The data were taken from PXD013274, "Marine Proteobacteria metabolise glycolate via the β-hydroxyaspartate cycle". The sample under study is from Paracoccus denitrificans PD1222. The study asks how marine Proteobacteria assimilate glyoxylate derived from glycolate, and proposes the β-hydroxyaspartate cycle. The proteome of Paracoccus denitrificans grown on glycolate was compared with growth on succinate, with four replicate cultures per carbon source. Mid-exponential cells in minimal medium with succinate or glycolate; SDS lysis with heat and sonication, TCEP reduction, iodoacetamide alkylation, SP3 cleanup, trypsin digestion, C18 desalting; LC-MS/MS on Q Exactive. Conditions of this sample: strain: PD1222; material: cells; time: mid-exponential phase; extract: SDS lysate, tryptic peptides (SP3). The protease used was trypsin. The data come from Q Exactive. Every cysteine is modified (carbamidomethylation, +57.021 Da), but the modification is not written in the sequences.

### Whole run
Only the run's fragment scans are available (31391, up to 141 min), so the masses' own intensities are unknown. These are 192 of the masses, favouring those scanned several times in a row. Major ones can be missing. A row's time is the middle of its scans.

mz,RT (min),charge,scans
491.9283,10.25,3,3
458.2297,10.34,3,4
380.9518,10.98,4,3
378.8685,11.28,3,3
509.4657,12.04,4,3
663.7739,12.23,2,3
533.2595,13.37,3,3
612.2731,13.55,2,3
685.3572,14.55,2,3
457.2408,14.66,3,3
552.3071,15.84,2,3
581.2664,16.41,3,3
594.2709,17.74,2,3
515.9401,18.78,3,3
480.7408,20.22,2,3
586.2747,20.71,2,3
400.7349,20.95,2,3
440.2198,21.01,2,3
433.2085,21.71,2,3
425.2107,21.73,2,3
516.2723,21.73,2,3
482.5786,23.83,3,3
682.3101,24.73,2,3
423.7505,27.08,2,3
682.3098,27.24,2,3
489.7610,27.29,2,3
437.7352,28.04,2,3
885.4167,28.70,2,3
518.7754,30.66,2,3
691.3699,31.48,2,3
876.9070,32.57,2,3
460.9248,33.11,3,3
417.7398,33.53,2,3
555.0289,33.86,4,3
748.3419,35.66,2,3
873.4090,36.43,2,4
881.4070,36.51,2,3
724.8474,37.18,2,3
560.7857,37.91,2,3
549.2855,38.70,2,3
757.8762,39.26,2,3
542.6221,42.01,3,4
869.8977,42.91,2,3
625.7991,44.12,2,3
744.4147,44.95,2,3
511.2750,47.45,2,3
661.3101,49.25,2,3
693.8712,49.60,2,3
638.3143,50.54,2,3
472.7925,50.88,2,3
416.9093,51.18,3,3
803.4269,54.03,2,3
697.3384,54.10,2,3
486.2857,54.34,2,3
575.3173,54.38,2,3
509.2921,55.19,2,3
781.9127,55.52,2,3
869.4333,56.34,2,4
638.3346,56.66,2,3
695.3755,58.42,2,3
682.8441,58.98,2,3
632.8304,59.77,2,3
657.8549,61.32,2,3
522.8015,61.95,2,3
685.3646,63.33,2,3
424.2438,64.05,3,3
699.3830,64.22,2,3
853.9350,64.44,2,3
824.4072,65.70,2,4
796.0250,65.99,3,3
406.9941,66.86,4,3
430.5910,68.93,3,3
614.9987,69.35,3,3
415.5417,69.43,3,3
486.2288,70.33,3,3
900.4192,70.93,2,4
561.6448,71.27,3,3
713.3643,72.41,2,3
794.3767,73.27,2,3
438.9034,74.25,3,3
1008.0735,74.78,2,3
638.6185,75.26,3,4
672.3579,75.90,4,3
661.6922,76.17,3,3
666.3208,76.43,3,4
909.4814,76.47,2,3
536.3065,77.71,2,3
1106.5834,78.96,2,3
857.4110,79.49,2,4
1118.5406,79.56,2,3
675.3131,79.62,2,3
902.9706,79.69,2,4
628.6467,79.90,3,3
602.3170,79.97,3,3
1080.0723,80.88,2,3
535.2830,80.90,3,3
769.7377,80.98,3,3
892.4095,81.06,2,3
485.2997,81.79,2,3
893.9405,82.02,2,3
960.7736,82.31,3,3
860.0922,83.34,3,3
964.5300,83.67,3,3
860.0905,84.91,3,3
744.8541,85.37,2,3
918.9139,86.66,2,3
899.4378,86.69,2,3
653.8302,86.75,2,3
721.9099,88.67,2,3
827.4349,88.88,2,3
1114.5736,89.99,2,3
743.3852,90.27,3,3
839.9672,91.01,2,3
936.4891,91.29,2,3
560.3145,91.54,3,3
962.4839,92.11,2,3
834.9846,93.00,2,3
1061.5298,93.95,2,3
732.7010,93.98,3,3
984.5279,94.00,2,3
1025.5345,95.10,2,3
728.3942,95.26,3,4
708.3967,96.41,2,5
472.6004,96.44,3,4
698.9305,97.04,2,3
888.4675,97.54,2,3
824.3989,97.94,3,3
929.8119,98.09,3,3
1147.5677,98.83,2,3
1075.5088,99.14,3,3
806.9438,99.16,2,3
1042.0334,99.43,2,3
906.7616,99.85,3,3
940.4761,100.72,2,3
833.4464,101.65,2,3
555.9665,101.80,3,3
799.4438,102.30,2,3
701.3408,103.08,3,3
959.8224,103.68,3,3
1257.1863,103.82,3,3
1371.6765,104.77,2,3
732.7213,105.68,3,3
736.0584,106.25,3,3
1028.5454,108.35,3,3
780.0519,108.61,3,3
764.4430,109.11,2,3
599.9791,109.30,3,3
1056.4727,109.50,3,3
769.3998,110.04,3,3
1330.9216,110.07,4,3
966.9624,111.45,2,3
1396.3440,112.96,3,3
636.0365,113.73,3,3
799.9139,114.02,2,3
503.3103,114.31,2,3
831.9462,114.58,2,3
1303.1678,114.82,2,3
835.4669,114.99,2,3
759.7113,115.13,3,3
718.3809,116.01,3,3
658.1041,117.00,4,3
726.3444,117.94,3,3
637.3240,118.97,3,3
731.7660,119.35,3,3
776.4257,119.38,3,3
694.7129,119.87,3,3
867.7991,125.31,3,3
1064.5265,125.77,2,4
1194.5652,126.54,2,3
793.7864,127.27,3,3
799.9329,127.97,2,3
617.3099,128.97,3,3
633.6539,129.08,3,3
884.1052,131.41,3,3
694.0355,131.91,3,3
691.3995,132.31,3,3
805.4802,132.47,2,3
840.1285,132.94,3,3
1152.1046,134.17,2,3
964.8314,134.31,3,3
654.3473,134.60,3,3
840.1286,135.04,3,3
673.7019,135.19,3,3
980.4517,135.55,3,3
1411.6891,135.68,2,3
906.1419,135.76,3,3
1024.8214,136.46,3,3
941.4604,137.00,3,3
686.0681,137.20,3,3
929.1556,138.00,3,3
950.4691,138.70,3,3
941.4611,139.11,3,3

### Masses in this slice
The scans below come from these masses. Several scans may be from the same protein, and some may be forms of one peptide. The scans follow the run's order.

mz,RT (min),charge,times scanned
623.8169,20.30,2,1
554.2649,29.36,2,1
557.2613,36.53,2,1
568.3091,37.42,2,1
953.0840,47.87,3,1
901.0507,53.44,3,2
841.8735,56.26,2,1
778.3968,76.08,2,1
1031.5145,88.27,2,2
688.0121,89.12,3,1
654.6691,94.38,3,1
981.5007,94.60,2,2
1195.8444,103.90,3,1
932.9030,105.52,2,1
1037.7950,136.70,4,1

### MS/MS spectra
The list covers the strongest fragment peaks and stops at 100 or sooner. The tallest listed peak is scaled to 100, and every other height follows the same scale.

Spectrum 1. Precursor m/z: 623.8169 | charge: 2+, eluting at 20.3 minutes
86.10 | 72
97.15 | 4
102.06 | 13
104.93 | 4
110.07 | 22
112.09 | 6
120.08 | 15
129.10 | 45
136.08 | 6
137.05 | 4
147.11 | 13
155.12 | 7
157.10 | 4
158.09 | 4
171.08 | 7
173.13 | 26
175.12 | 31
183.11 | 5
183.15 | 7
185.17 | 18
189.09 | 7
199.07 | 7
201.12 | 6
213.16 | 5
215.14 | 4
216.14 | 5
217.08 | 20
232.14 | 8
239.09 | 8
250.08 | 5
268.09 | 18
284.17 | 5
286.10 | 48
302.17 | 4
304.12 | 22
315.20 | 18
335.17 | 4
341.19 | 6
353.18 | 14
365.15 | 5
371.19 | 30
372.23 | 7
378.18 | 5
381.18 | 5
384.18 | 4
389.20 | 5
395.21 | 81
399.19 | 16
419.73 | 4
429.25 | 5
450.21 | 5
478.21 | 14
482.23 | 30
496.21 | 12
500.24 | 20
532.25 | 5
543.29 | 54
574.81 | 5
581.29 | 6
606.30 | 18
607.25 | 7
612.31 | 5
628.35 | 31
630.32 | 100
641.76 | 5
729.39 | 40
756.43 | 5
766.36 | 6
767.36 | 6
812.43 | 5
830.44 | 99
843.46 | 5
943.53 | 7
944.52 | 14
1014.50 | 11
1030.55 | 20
Best match: ESSITVSGGGGPAK
Confidence: 0.99
Other candidates: n/a
Protein: TonB-dependent receptor (Pden_2610, A1B5A3)
Assigned peaks:
86.10,immonium L/I
102.06,a1
129.10,y1-H2O
147.11,y1
189.09,a2
199.07,b2-H2O
201.12,y2-NH3
215.14,int. IT
217.08,b2
286.10,b3-H2O
302.17,int. SIT
304.12,b3
315.20,y3
372.23,y4
389.20,int. SSIT
399.19,b4-H2O
429.25,y5
500.24,b5-H2O
543.29,y7
612.31,y8-H2O
630.32,y8
729.39,y9
812.43,y10-H2O
830.44,y10
943.53,y11
1030.55,y12
Likely co-fragmented peptide: VGFTSKPVQER (2+), giving b2 157.10, y1 175.12, y5 628.35, y6 756.43, y7 843.46, b9 944.52

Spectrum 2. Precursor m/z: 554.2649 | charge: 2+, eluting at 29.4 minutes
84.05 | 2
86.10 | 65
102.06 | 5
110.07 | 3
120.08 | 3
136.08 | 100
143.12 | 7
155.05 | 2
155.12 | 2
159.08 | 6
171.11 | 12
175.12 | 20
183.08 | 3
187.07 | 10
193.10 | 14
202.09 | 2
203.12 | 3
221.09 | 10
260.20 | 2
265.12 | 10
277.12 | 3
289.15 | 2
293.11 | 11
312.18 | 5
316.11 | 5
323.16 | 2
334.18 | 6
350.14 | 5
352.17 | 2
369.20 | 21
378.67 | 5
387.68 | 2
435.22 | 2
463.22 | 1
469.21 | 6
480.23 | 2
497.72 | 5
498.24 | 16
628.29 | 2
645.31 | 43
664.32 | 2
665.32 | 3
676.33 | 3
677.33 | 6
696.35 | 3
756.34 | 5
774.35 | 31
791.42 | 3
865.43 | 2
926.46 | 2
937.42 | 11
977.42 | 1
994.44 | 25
Best match: LGYEFEGHR
Confidence: 0.99
Other candidates: n/a
Protein: TonB-dependent receptor (Pden_2610, A1B5A3)
Assigned peaks:
84.05,immonium E-H2O
86.10,immonium L/I
102.06,immonium E
110.07,immonium H
120.08,immonium F
136.08,immonium Y
143.12,a2
159.08,int. EG-CO
171.11,b2
175.12,y1
187.07,int. EG
193.10,int. GY-CO
221.09,int. GY
265.12,int. YE-CO
277.12,int. EF
293.11,int. YE
312.18,y2
323.16,y5++
334.18,b3
350.14,int. GYE
352.17,y3-NH3
369.20,y3
378.67,y6-H2O++
387.68,y6++
435.22,a4
463.22,b4
469.21,y7++
480.23,y4-H2O
497.72,y8++
498.24,y4
628.29,y5-NH3
645.31,y5
756.34,y6-H2O
774.35,y6
937.42,y7
977.42,y8-NH3
994.44,y8

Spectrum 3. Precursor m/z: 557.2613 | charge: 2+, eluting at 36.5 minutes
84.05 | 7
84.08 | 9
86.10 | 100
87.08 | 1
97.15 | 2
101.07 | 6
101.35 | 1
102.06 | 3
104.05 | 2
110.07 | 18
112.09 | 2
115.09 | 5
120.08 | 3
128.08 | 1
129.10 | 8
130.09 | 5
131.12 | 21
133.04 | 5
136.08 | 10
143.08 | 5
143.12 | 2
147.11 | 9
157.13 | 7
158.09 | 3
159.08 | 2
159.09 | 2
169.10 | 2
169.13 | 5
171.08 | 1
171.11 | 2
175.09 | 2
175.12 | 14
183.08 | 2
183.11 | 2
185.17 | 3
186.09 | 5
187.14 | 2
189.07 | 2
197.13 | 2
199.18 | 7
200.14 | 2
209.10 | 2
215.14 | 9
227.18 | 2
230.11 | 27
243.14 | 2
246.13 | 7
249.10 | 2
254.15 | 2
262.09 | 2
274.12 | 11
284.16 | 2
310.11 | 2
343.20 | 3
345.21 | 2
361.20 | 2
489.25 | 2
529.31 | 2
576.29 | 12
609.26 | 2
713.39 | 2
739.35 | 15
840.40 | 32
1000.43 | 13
Best match: ICTYSQWR
Confidence: 0.99
Other candidates: n/a
Protein: Antibiotic biosynthesis monooxygenase (Pden_1305, A1B1L6)
Assigned peaks:
84.05,immonium Q-NH3
86.10,immonium L/I
101.07,immonium Q
112.09,immonium R-NH3
133.04,immonium C(cam)
136.08,immonium Y
158.09,y1-NH3
159.09,immonium W
175.12,y1
246.13,a2
262.09,int. CT
274.12,b2
361.20,y2
489.25,y3
576.29,y4
739.35,y5
840.40,y6
1000.43,y7

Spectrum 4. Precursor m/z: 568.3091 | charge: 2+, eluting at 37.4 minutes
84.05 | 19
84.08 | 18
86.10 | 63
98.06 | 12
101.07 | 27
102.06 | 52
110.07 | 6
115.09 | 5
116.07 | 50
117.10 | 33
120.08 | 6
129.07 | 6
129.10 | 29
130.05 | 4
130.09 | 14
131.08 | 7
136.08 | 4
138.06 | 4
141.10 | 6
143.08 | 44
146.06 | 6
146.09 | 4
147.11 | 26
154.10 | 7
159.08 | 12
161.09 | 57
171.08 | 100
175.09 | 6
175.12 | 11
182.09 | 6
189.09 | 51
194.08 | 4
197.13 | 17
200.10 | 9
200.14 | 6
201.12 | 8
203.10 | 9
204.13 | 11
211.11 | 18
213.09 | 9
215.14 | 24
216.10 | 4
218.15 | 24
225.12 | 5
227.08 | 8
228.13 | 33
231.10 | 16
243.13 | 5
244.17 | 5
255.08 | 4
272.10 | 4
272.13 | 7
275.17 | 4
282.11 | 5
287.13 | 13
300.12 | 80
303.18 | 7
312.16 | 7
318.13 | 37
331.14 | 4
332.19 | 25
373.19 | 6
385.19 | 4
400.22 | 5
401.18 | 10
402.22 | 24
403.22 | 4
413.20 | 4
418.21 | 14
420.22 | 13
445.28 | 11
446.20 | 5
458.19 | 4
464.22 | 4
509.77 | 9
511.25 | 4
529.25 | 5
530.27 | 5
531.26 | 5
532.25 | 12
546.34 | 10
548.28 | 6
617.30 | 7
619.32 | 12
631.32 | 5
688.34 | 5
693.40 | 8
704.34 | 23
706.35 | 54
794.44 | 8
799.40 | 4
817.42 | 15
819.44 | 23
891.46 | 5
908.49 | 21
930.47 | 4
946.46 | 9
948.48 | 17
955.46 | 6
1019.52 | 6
Best match: VQNTFTIGAGK
Confidence: 0.99
Other candidates: n/a
Protein: TonB-dependent receptor (Pden_2610, A1B5A3)
Assigned peaks:
84.05,immonium Q-NH3
84.08,immonium K-NH3
86.10,immonium L/I
101.07,immonium Q
120.08,immonium F
129.10,y1-H2O
130.09,y1-NH3
147.11,y1
200.14,a2
204.13,y2
211.11,b2-NH3
228.13,b2
275.17,y3
332.19,y4
445.28,y5
509.77,y10-H2O++
693.40,y7
794.44,y8
891.46,y9-NH3
908.49,y9
1019.52,y10-NH3

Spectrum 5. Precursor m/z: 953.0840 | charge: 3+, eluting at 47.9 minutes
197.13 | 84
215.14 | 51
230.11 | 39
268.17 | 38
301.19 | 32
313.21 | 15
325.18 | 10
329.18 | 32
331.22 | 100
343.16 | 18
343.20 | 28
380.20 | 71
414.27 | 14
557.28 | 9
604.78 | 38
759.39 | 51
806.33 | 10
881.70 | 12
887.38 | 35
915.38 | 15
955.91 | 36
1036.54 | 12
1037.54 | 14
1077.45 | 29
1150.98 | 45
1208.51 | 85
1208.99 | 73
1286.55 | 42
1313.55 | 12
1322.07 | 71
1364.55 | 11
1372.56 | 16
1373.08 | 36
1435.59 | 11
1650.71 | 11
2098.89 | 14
Best match: ITAGVDFNEHDYATDNYGDGANADRR
Confidence: 0.90
Other candidates: n/a
Protein: TonB-dependent receptor (Pden_2610, A1B5A3)
Assigned peaks:
197.13,b2-H2O
215.14,b2
230.11,int. TAG
268.17,b3-H2O
313.21,y2-H2O
325.18,b4-H2O
329.18,int. TAGV
331.22,y2
343.16,int. AGVD
343.20,b4
380.20,y7++
604.78,y11++
759.39,y7
887.38,y16++
955.91,y17++
1077.45,y19++
1150.98,y20++
1208.51,y21++
1286.55,y23++
1313.55,y24-NH3++
1322.07,y24++
2098.89,b19

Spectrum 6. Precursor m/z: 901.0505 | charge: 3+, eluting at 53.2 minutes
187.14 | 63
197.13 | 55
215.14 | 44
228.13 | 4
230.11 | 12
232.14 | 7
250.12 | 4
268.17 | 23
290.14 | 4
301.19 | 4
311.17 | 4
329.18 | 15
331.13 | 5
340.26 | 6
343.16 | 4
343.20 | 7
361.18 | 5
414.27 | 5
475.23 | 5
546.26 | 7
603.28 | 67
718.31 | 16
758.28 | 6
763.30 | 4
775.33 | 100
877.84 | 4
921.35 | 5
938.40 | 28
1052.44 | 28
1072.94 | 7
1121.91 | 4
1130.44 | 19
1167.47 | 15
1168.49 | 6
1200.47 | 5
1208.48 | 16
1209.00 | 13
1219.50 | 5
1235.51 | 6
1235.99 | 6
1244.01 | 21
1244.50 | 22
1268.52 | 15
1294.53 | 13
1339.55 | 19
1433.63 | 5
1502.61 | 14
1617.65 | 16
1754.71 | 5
Against scan 5, this peptide measures about 156.10 Da lighter. Shared peaks include scan 5's b2 and b4. Shifted by that mass, divided by the ion's charge: scan 5's y7 to 603.28 (y6 here), y17++ to 877.84 (y16++ here), y20++ to 1072.94 (y19++ here), y21++ to 1130.44 (y20++ here), y23++ to 1208.48 (y22++ here).
Best match: ITAGVDFNEHDYATDNYGDGANADR
Confidence: 0.99
Other candidates: n/a
Protein: TonB-dependent receptor (Pden_2610, A1B5A3)
Assigned peaks:
187.14,a2
197.13,b2-H2O
215.14,b2
228.13,int. AGV
230.11,int. TAG
268.17,b3-H2O
290.14,y2
329.18,int. TAGV
331.13,int. TDN
343.16,int. AGVD
343.20,b4
361.18,y3
475.23,y4
546.26,y5
603.28,y6
718.31,y7
775.33,y8
877.84,y16++
938.40,y9
1052.44,y10
1072.94,y19++
1130.44,y20++
1167.47,y11
1208.48,y22++
1235.51,y23-NH3++
1244.01,y23++
1268.52,y12
1294.53,y24++
1339.55,y13
1433.63,b13
1502.61,y14
1617.65,y15
1754.71,y16

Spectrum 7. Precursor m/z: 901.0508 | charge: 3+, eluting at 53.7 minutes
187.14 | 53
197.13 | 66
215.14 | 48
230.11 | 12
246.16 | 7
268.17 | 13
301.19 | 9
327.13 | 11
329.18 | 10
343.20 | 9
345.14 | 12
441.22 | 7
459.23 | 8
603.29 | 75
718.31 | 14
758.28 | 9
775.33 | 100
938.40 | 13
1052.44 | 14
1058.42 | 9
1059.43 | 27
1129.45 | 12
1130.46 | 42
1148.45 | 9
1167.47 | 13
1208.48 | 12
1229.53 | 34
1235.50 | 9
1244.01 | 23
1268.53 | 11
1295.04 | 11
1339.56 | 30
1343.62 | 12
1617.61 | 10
The same precursor as scan 6. The peaks in common include that scan's y9, y10, y11, y12, y13, y20++, y22++ and y23++.
Best match: ITAGVDFNEHDYATDNYGDGANADR
Confidence: 0.99
Other candidates: n/a
Protein: TonB-dependent receptor (Pden_2610, A1B5A3)
Assigned peaks:
187.14,a2
197.13,b2-H2O
215.14,b2
230.11,int. TAG
268.17,b3-H2O
329.18,int. TAGV
343.20,b4
603.29,y6
718.31,y7
775.33,y8
938.40,y9
1052.44,y10
1130.46,y20++
1167.47,y11
1208.48,y22++
1235.50,y23-NH3++
1244.01,y23++
1268.53,y12
1339.56,y13

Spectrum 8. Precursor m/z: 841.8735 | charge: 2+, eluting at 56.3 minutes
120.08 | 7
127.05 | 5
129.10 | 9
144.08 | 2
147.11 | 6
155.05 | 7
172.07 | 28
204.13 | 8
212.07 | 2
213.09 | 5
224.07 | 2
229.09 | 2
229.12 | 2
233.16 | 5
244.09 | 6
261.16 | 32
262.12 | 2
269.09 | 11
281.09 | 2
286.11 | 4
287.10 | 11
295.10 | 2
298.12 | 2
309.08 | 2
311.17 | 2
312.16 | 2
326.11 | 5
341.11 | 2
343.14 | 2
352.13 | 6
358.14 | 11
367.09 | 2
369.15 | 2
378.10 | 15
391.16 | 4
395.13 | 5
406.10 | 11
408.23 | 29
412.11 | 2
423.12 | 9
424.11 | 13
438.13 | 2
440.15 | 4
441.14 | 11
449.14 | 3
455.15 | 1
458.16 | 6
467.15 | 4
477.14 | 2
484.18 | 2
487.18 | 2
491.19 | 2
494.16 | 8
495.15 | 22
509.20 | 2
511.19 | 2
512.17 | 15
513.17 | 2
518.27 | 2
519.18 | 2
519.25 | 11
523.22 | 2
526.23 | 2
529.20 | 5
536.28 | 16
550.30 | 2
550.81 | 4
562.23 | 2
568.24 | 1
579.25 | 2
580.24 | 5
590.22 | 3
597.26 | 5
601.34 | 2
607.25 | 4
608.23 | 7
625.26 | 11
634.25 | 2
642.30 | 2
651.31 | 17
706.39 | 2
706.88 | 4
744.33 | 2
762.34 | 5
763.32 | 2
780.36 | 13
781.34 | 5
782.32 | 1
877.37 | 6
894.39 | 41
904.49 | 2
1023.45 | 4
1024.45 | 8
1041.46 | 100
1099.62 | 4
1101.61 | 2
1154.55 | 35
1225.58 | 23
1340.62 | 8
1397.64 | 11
Best match: GNNGDAIFNEDQFGGK
Confidence: 0.99
Other candidates: n/a
Protein: TonB-dependent receptor (Pden_2610, A1B5A3)
Assigned peaks:
120.08,immonium F
129.10,y1-H2O
144.08,a2
147.11,y1
155.05,b2-NH3
172.07,b2
204.13,y2
229.09,int. NN
244.09,int. NE
261.16,y3
262.12,int. FN
269.09,b3-NH3
286.11,b3
287.10,int. NGD
326.11,b4-NH3
343.14,b4
358.14,int. NGDA
391.16,int. FNE
408.23,y4
440.15,b5-H2O
441.14,b5-NH3
458.16,b5
487.18,int. NEDQ
511.19,b6-H2O
512.17,b6-NH3
519.25,y5-NH3
529.20,b6
536.28,y5
625.26,b7-NH3
651.31,y6
762.34,y7-H2O
763.32,y7-NH3
780.36,y7
877.37,y8-NH3
894.39,y8
1023.45,y9-H2O
1024.45,y9-NH3
1041.46,y9
1154.55,y10
1225.58,y11
1340.62,y12
1397.64,y13

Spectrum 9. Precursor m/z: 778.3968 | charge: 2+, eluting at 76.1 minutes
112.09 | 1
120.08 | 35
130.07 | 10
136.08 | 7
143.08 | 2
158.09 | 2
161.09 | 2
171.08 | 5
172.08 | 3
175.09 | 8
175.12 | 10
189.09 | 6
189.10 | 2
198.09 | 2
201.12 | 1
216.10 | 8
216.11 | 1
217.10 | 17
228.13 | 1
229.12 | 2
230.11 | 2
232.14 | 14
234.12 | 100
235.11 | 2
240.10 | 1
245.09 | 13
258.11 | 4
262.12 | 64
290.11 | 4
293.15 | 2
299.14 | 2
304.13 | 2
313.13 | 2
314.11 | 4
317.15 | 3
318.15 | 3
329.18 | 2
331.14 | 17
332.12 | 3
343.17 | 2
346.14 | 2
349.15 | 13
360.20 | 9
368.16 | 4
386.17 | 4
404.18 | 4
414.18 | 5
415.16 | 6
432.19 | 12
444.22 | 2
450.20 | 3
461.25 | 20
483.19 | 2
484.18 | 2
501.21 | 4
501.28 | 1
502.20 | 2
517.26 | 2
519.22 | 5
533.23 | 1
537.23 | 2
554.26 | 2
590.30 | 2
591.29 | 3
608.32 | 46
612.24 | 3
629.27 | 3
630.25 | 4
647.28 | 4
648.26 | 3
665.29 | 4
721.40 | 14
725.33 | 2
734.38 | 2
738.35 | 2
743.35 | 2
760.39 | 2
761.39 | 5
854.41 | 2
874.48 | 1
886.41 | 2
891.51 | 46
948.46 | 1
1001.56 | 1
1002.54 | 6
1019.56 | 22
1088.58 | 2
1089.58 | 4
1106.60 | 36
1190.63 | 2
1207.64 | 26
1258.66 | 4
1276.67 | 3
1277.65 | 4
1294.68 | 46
Best match: NFSTSQIGIFTQGR
Confidence: 0.99
Other candidates: n/a
Protein: TonB-dependent receptor (Pden_2610, A1B5A3)
Assigned peaks:
112.09,immonium R-NH3
120.08,immonium F
158.09,y1-NH3
161.09,int. ST-CO
171.08,int. ST-H2O
175.12,y1
189.09,int. ST
198.09,int. SQ-H2O
216.10,int. SQ
217.10,int. FS-H2O
230.11,int. TQ
232.14,y2
234.12,a2
235.11,int. FS
245.09,b2-NH3
262.12,b2
299.14,int. TSQ-H2O
317.15,int. TSQ
329.18,int. SQI
331.14,b3-H2O
332.12,b3-NH3
343.17,y3-NH3
349.15,b3
360.20,y3
404.18,int. STSQ
432.19,b4-H2O
444.22,y4-NH3
450.20,b4
461.25,y4
501.28,y9-H2O++
519.22,b5-H2O
537.23,b5
590.30,y5-H2O
591.29,y5-NH3
608.32,y5
647.28,b6-H2O
648.26,b6-NH3
665.29,b6
721.40,y6
761.39,y7-NH3
874.48,y8-NH3
891.51,y8
1001.56,y9-H2O
1002.54,y9-NH3
1019.56,y9
1088.58,y10-H2O
1089.58,y10-NH3
1106.60,y10
1207.64,y11
1276.67,y12-H2O
1277.65,y12-NH3
1294.68,y12

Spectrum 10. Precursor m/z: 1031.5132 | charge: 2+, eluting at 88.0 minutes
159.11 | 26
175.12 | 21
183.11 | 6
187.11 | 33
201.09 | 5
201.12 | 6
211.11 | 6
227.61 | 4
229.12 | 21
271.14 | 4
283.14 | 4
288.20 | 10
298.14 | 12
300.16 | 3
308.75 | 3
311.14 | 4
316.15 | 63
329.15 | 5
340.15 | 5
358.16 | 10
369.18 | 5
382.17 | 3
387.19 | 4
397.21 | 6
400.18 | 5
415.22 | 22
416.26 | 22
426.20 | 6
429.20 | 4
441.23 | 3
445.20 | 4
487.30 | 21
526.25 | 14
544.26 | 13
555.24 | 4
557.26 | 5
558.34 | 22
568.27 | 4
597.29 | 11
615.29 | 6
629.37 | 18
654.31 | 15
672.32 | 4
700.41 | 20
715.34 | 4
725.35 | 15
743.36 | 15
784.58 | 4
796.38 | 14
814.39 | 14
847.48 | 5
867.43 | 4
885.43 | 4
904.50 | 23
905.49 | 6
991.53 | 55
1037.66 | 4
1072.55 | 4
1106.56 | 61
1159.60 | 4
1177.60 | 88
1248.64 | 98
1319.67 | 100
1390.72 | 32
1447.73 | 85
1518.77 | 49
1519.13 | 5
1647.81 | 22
Best match: SVEVEAGAAAADSGFAAAAGALR
Confidence: 0.99
Other candidates: n/a
Protein: TonB-dependent receptor (Pden_2610, A1B5A3)
Assigned peaks:
159.11,a2
175.12,y1
187.11,b2
201.09,int. EA
201.12,int. VE-CO
211.11,int. VE-H2O
229.12,int. VE
271.14,int. AGAA
288.20,y2
298.14,b3-H2O
300.16,int. VEA
316.15,b3
329.15,int. EAGA
340.15,int. EVE-H2O
358.16,int. EVE
397.21,b4-H2O
415.22,b4
416.26,y4
429.20,int. EVEA
487.30,y5
526.25,b5-H2O
544.26,b5
558.34,y6
597.29,b6-H2O
615.29,b6
629.37,y7
654.31,b7-H2O
672.32,b7
700.41,y8
725.35,b8-H2O
743.36,b8
796.38,b9-H2O
814.39,b9
847.48,y9
867.43,b10-H2O
885.43,b10
904.50,y10
991.53,y11
1106.56,y12
1159.60,y13-H2O
1177.60,y13
1248.64,y14
1319.67,y15
1390.72,y16
1447.73,y17
1518.77,y18
1647.81,y19

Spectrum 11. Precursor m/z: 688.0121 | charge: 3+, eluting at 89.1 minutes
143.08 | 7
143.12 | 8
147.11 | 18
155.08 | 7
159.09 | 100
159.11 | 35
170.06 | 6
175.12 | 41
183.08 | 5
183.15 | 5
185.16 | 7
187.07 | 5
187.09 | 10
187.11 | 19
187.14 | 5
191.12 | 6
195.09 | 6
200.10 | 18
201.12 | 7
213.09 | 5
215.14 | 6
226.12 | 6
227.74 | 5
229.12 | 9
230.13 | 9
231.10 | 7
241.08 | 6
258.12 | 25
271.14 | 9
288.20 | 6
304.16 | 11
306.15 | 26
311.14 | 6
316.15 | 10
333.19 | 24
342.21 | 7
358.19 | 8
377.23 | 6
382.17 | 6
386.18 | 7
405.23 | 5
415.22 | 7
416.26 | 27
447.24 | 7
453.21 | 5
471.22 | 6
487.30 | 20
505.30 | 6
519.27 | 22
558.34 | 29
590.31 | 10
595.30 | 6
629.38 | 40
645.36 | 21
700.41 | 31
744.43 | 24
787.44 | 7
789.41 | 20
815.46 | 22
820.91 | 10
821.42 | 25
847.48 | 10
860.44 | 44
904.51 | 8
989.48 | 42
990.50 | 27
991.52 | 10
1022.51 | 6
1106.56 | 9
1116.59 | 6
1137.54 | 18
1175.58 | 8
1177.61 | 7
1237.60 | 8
Same neutral mass as scan 10, at another charge. Recurring here: that scan's y6, y7, y8, y9, y10, y11, y12 and y13.
Best match: SVEVEAGAAAADSGFAAAAGALR
Confidence: 0.99
Other candidates: n/a
Protein: TonB-dependent receptor (Pden_2610, A1B5A3)
Assigned peaks:
159.11,a2
175.12,y1
187.11,b2
200.10,int. AGA
271.14,int. AGAA
288.20,y2
316.15,b3
415.22,b4
416.26,y4
487.30,y5
558.34,y6
629.38,y7
700.41,y8
847.48,y9
904.51,y10
991.52,y11
1106.56,y12
1177.61,y13

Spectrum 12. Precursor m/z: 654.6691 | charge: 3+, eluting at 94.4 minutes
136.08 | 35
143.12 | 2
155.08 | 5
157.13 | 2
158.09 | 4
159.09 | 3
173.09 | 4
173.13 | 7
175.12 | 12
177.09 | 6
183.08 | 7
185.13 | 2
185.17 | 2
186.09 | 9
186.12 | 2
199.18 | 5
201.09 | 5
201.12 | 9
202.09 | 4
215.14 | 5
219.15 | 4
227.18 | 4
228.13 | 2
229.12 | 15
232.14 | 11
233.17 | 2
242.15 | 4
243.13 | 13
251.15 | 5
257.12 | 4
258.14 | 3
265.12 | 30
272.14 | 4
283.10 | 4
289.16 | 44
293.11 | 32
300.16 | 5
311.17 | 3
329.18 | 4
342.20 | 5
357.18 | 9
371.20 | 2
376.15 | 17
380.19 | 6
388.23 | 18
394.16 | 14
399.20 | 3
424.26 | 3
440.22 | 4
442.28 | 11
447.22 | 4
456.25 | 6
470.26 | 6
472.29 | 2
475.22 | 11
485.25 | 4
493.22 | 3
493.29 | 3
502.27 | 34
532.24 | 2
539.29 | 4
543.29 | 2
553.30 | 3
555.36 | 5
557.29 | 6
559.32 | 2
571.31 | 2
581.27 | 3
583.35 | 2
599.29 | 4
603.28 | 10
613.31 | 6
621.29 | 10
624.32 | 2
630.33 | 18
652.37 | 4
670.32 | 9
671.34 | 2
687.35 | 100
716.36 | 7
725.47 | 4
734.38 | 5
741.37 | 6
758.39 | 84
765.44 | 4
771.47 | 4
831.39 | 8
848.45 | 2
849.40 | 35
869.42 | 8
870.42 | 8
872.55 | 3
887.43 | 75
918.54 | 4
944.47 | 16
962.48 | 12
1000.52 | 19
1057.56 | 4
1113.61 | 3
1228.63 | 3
Best match: YETVGALDLLEAGQNVGGR
Confidence: 0.99
Other candidates: n/a
Protein: TonB-dependent receptor (Pden_2610, A1B5A3)
Assigned peaks:
136.08,immonium Y
157.13,int. AL-CO
158.09,y1-NH3
173.09,int. EA-CO
173.13,int. TV-CO
175.12,y1
183.08,int. EA-H2O
185.13,int. AL
186.09,int. GQ
199.18,int. LL-CO
201.09,int. EA
201.12,int. TV
215.14,int. LE-CO
227.18,int. LL
228.13,int. VGA
229.12,int. LD
232.14,y2
242.15,int. GAL
243.13,int. LE
257.12,int. AGQ
258.14,int. TVG
265.12,a2
272.14,y3-NH3
289.16,y3
293.11,b2
300.16,int. ALD
329.18,int. TVGA
342.20,int. LDL
357.18,int. GALD
371.20,y4-NH3
376.15,b3-H2O
388.23,y4
394.16,b3
475.22,b4-H2O
485.25,y5-NH3
502.27,y5
532.24,b5-H2O
603.28,b6-H2O
613.31,y6-NH3
621.29,b6
630.33,y6
687.35,y7
716.36,b7-H2O
734.38,b7
741.37,y8-NH3
758.39,y8
831.39,b8-H2O
849.40,b8
869.42,y9-H2O
887.43,y9
944.47,b9-H2O
962.48,b9
1000.52,y10
1057.56,b10-H2O
1113.61,y11
1228.63,y12

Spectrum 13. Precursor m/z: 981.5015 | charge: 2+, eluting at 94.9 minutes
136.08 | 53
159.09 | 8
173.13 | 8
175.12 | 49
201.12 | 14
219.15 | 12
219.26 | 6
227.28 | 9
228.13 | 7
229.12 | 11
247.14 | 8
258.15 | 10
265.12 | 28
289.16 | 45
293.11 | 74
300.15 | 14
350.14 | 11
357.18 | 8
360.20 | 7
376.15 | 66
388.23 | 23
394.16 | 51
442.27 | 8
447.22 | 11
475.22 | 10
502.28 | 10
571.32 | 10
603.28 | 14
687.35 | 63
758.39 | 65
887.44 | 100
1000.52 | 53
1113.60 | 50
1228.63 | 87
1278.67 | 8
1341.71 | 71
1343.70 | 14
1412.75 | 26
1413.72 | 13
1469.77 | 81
The same neutral mass as scan 12, at another charge and at about the same time. Shared peaks include that scan's y4, y5, y7, y8, y9, y10, y11 and y12.
Best match: YETVGALDLLEAGQNVGGR
Confidence: 0.99
Other candidates: n/a
Protein: TonB-dependent receptor (Pden_2610, A1B5A3)
Assigned peaks:
136.08,immonium Y
173.13,int. TV-CO
175.12,y1
201.12,int. TV
228.13,int. VGA
229.12,int. LD
258.15,int. TVG
265.12,a2
289.16,y3
293.11,b2
300.15,int. ALD
357.18,int. GALD
376.15,b3-H2O
388.23,y4
394.16,b3
475.22,b4-H2O
502.28,y5
603.28,b6-H2O
687.35,y7
758.39,y8
887.44,y9
1000.52,y10
1113.60,y11
1228.63,y12
1341.71,y13
1412.75,y14
1469.77,y15

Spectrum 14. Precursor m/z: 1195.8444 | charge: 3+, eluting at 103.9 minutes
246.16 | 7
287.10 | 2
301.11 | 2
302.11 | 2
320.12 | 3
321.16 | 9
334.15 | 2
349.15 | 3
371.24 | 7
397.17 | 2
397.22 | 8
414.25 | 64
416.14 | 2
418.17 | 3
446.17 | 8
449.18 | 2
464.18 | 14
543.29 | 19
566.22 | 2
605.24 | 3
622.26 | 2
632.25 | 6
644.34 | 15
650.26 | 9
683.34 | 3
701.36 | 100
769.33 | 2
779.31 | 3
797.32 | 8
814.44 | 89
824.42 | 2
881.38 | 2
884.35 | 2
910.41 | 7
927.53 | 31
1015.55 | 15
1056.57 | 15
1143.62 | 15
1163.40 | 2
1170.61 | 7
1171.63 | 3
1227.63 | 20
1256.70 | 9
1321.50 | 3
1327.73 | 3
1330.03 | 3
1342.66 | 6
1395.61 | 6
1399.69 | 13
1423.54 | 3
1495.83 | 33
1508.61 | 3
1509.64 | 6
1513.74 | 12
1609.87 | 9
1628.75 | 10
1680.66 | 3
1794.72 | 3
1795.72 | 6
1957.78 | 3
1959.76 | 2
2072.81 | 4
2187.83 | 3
Best match: SGGFDWFIMAHGSDGDNYDNGDGNEILGTEPAAR
Confidence: 0.99
Other candidates: n/a
Protein: TonB-dependent receptor (Pden_2610, A1B5A3)
Assigned peaks:
246.16,y2
287.10,int. GDN
301.11,int. GNE
302.11,int. DW
320.12,int. GFD
321.16,a4
334.15,int. WF
349.15,b4
397.22,y4-NH3
414.25,y4
416.14,int. DGNE
446.17,b5-H2O
449.18,int. FDW
464.18,b5
543.29,y5
622.26,a6
632.25,b6-H2O
644.34,y6
650.26,b6
683.34,y7-H2O
701.36,y7
769.33,a7
779.31,b7-H2O
797.32,b7
814.44,y8
910.41,b8
927.53,y9
1056.57,y10
1170.61,y11
1227.63,y12
1321.50,b25-NH3++
1342.66,y13
1399.69,y14
1508.61,b14
1513.74,y15
1628.75,y16
1680.66,b16
1794.72,b17
1795.72,b17 M+1
1957.78,b18
2072.81,b19

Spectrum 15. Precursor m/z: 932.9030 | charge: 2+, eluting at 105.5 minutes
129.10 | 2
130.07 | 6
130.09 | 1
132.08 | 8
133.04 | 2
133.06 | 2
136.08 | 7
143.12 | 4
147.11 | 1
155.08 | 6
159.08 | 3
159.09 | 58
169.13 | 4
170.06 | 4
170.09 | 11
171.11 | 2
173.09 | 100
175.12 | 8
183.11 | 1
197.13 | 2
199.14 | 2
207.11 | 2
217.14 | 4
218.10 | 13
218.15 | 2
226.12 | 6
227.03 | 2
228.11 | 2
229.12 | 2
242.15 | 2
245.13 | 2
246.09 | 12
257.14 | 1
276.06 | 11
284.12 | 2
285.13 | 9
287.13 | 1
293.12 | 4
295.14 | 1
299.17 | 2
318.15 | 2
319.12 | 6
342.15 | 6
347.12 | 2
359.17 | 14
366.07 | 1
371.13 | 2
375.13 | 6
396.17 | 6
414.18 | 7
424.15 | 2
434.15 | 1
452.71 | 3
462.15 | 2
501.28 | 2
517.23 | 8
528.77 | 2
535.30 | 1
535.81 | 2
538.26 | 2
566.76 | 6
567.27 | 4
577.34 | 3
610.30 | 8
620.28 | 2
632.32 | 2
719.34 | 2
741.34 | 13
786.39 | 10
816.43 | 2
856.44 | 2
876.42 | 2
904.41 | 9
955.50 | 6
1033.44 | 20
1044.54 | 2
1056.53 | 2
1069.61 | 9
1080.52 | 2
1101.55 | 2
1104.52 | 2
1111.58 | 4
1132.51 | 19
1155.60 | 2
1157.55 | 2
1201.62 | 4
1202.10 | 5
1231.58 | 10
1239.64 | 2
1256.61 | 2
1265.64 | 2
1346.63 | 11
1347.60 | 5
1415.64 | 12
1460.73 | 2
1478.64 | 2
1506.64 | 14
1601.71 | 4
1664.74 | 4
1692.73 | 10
Best match: HFEPVMYEVVDCWPG
Confidence: 0.99
Other candidates: n/a
Protein: Antibiotic biosynthesis monooxygenase (Pden_1305, A1B1L6)
Assigned peaks:
133.04,immonium C(cam)
136.08,immonium Y
155.08,y2-H2O
159.09,immonium W
169.13,int. PV-CO
173.09,y2
197.13,int. PV
199.14,int. VV
229.12,int. EV
257.14,a2
276.06,int. DC
285.13,b2
293.12,int. YE
319.12,int. CW-CO
347.12,int. CW
359.17,y3
375.13,int. VDC
396.17,b3-H2O
414.18,b3
424.15,int. MYE
452.71,b7++
462.15,int. DCW
517.23,b8++
566.76,b9++
610.30,b5
620.28,int. PVMYE
719.34,int. PVMYEV
741.34,b6
904.41,b7
1033.44,b8
1104.52,a9
1132.51,b9
1231.58,b10
1346.63,b11
1478.64,a12
1506.64,b12
1664.74,a13
1692.73,b13

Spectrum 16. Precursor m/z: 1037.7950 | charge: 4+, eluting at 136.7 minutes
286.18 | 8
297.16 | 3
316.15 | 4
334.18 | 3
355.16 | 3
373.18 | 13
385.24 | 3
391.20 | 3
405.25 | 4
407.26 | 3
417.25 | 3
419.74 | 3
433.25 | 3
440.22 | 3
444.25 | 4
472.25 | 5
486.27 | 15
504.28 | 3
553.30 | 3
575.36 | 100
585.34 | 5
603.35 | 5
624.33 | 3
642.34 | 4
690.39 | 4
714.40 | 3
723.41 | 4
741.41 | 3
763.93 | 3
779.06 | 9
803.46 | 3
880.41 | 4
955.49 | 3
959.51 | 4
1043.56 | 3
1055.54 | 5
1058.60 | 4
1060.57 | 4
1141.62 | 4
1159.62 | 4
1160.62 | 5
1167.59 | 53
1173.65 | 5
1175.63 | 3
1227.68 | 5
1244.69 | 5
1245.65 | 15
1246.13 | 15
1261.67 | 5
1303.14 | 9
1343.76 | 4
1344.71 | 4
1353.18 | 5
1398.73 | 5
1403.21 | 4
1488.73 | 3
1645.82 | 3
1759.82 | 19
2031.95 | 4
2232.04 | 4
Best match: VSVFGIEQSLLAVTVDGVPQAQTSWHHTGSNVIDPAFLK
Confidence: 0.90
Other candidates: n/a
Protein: TonB-dependent receptor (Pden_2610, A1B5A3)
Assigned peaks:
286.18,b3
297.16,int. PQA
316.15,int. TVD
334.18,int. SVF
385.24,int. SLLA
391.20,int. SVFG
405.25,a4
407.26,y3
417.25,int. VFGI
433.25,b4
575.36,y5
585.34,b6-H2O
603.35,b6
690.39,y6
803.46,y7
955.49,y17++
1060.57,b10
1160.62,y11
1167.59,y21++
1173.65,b11
1227.68,b12-NH3
1244.69,b12
1261.67,y12
1303.14,y24++
1343.76,b13
1398.73,y13
1403.21,y26++

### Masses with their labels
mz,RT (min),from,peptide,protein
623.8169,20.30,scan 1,ESSITVSGGGGPAK,TonB-dependent receptor (A1B5A3)
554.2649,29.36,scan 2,LGYEFEGHR,TonB-dependent receptor (A1B5A3)
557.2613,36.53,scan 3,ICTYSQWR,Antibiotic biosynthesis monooxygenase (A1B1L6)
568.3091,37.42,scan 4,VQNTFTIGAGK,TonB-dependent receptor (A1B5A3)
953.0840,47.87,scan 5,ITAGVDFNEHDYATDNYGDGANADRR,TonB-dependent receptor (A1B5A3)
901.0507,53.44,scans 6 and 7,ITAGVDFNEHDYATDNYGDGANADR,TonB-dependent receptor (A1B5A3)
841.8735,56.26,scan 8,GNNGDAIFNEDQFGGK,TonB-dependent receptor (A1B5A3)
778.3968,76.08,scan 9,NFSTSQIGIFTQGR,TonB-dependent receptor (A1B5A3)
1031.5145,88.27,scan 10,SVEVEAGAAAADSGFAAAAGALR,TonB-dependent receptor (A1B5A3)
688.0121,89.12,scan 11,SVEVEAGAAAADSGFAAAAGALR,TonB-dependent receptor (A1B5A3)
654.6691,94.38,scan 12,YETVGALDLLEAGQNVGGR,TonB-dependent receptor (A1B5A3)
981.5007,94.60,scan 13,YETVGALDLLEAGQNVGGR,TonB-dependent receptor (A1B5A3)
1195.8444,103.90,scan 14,SGGFDWFIMAHGSDGDNYDNGDGNEILGTEPAAR,TonB-dependent receptor (A1B5A3)
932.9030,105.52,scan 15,HFEPVMYEVVDCWPG,Antibiotic biosynthesis monooxygenase (A1B1L6)
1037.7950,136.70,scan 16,VSVFGIEQSLLAVTVDGVPQAQTSWHHTGSNVIDPAFLK,TonB-dependent receptor (A1B5A3)

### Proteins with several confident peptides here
- Scans 1, 2, 4, 5, 6, 7, 8, 9, 10, 11, 12, 13, 14 and 16: 11 peptides of TonB-dependent receptor (Pden_2610, A1B5A3). These scans cover residues 75-88, 90-170, 192-225, 231-239, 313-365 and 368-381 of its 665 residues.
- Scans 3 and 15: 2 peptides of Antibiotic biosynthesis monooxygenase (Pden_1305, A1B1L6). These scans cover residues 59-66 and 93-107 of its 107 residues.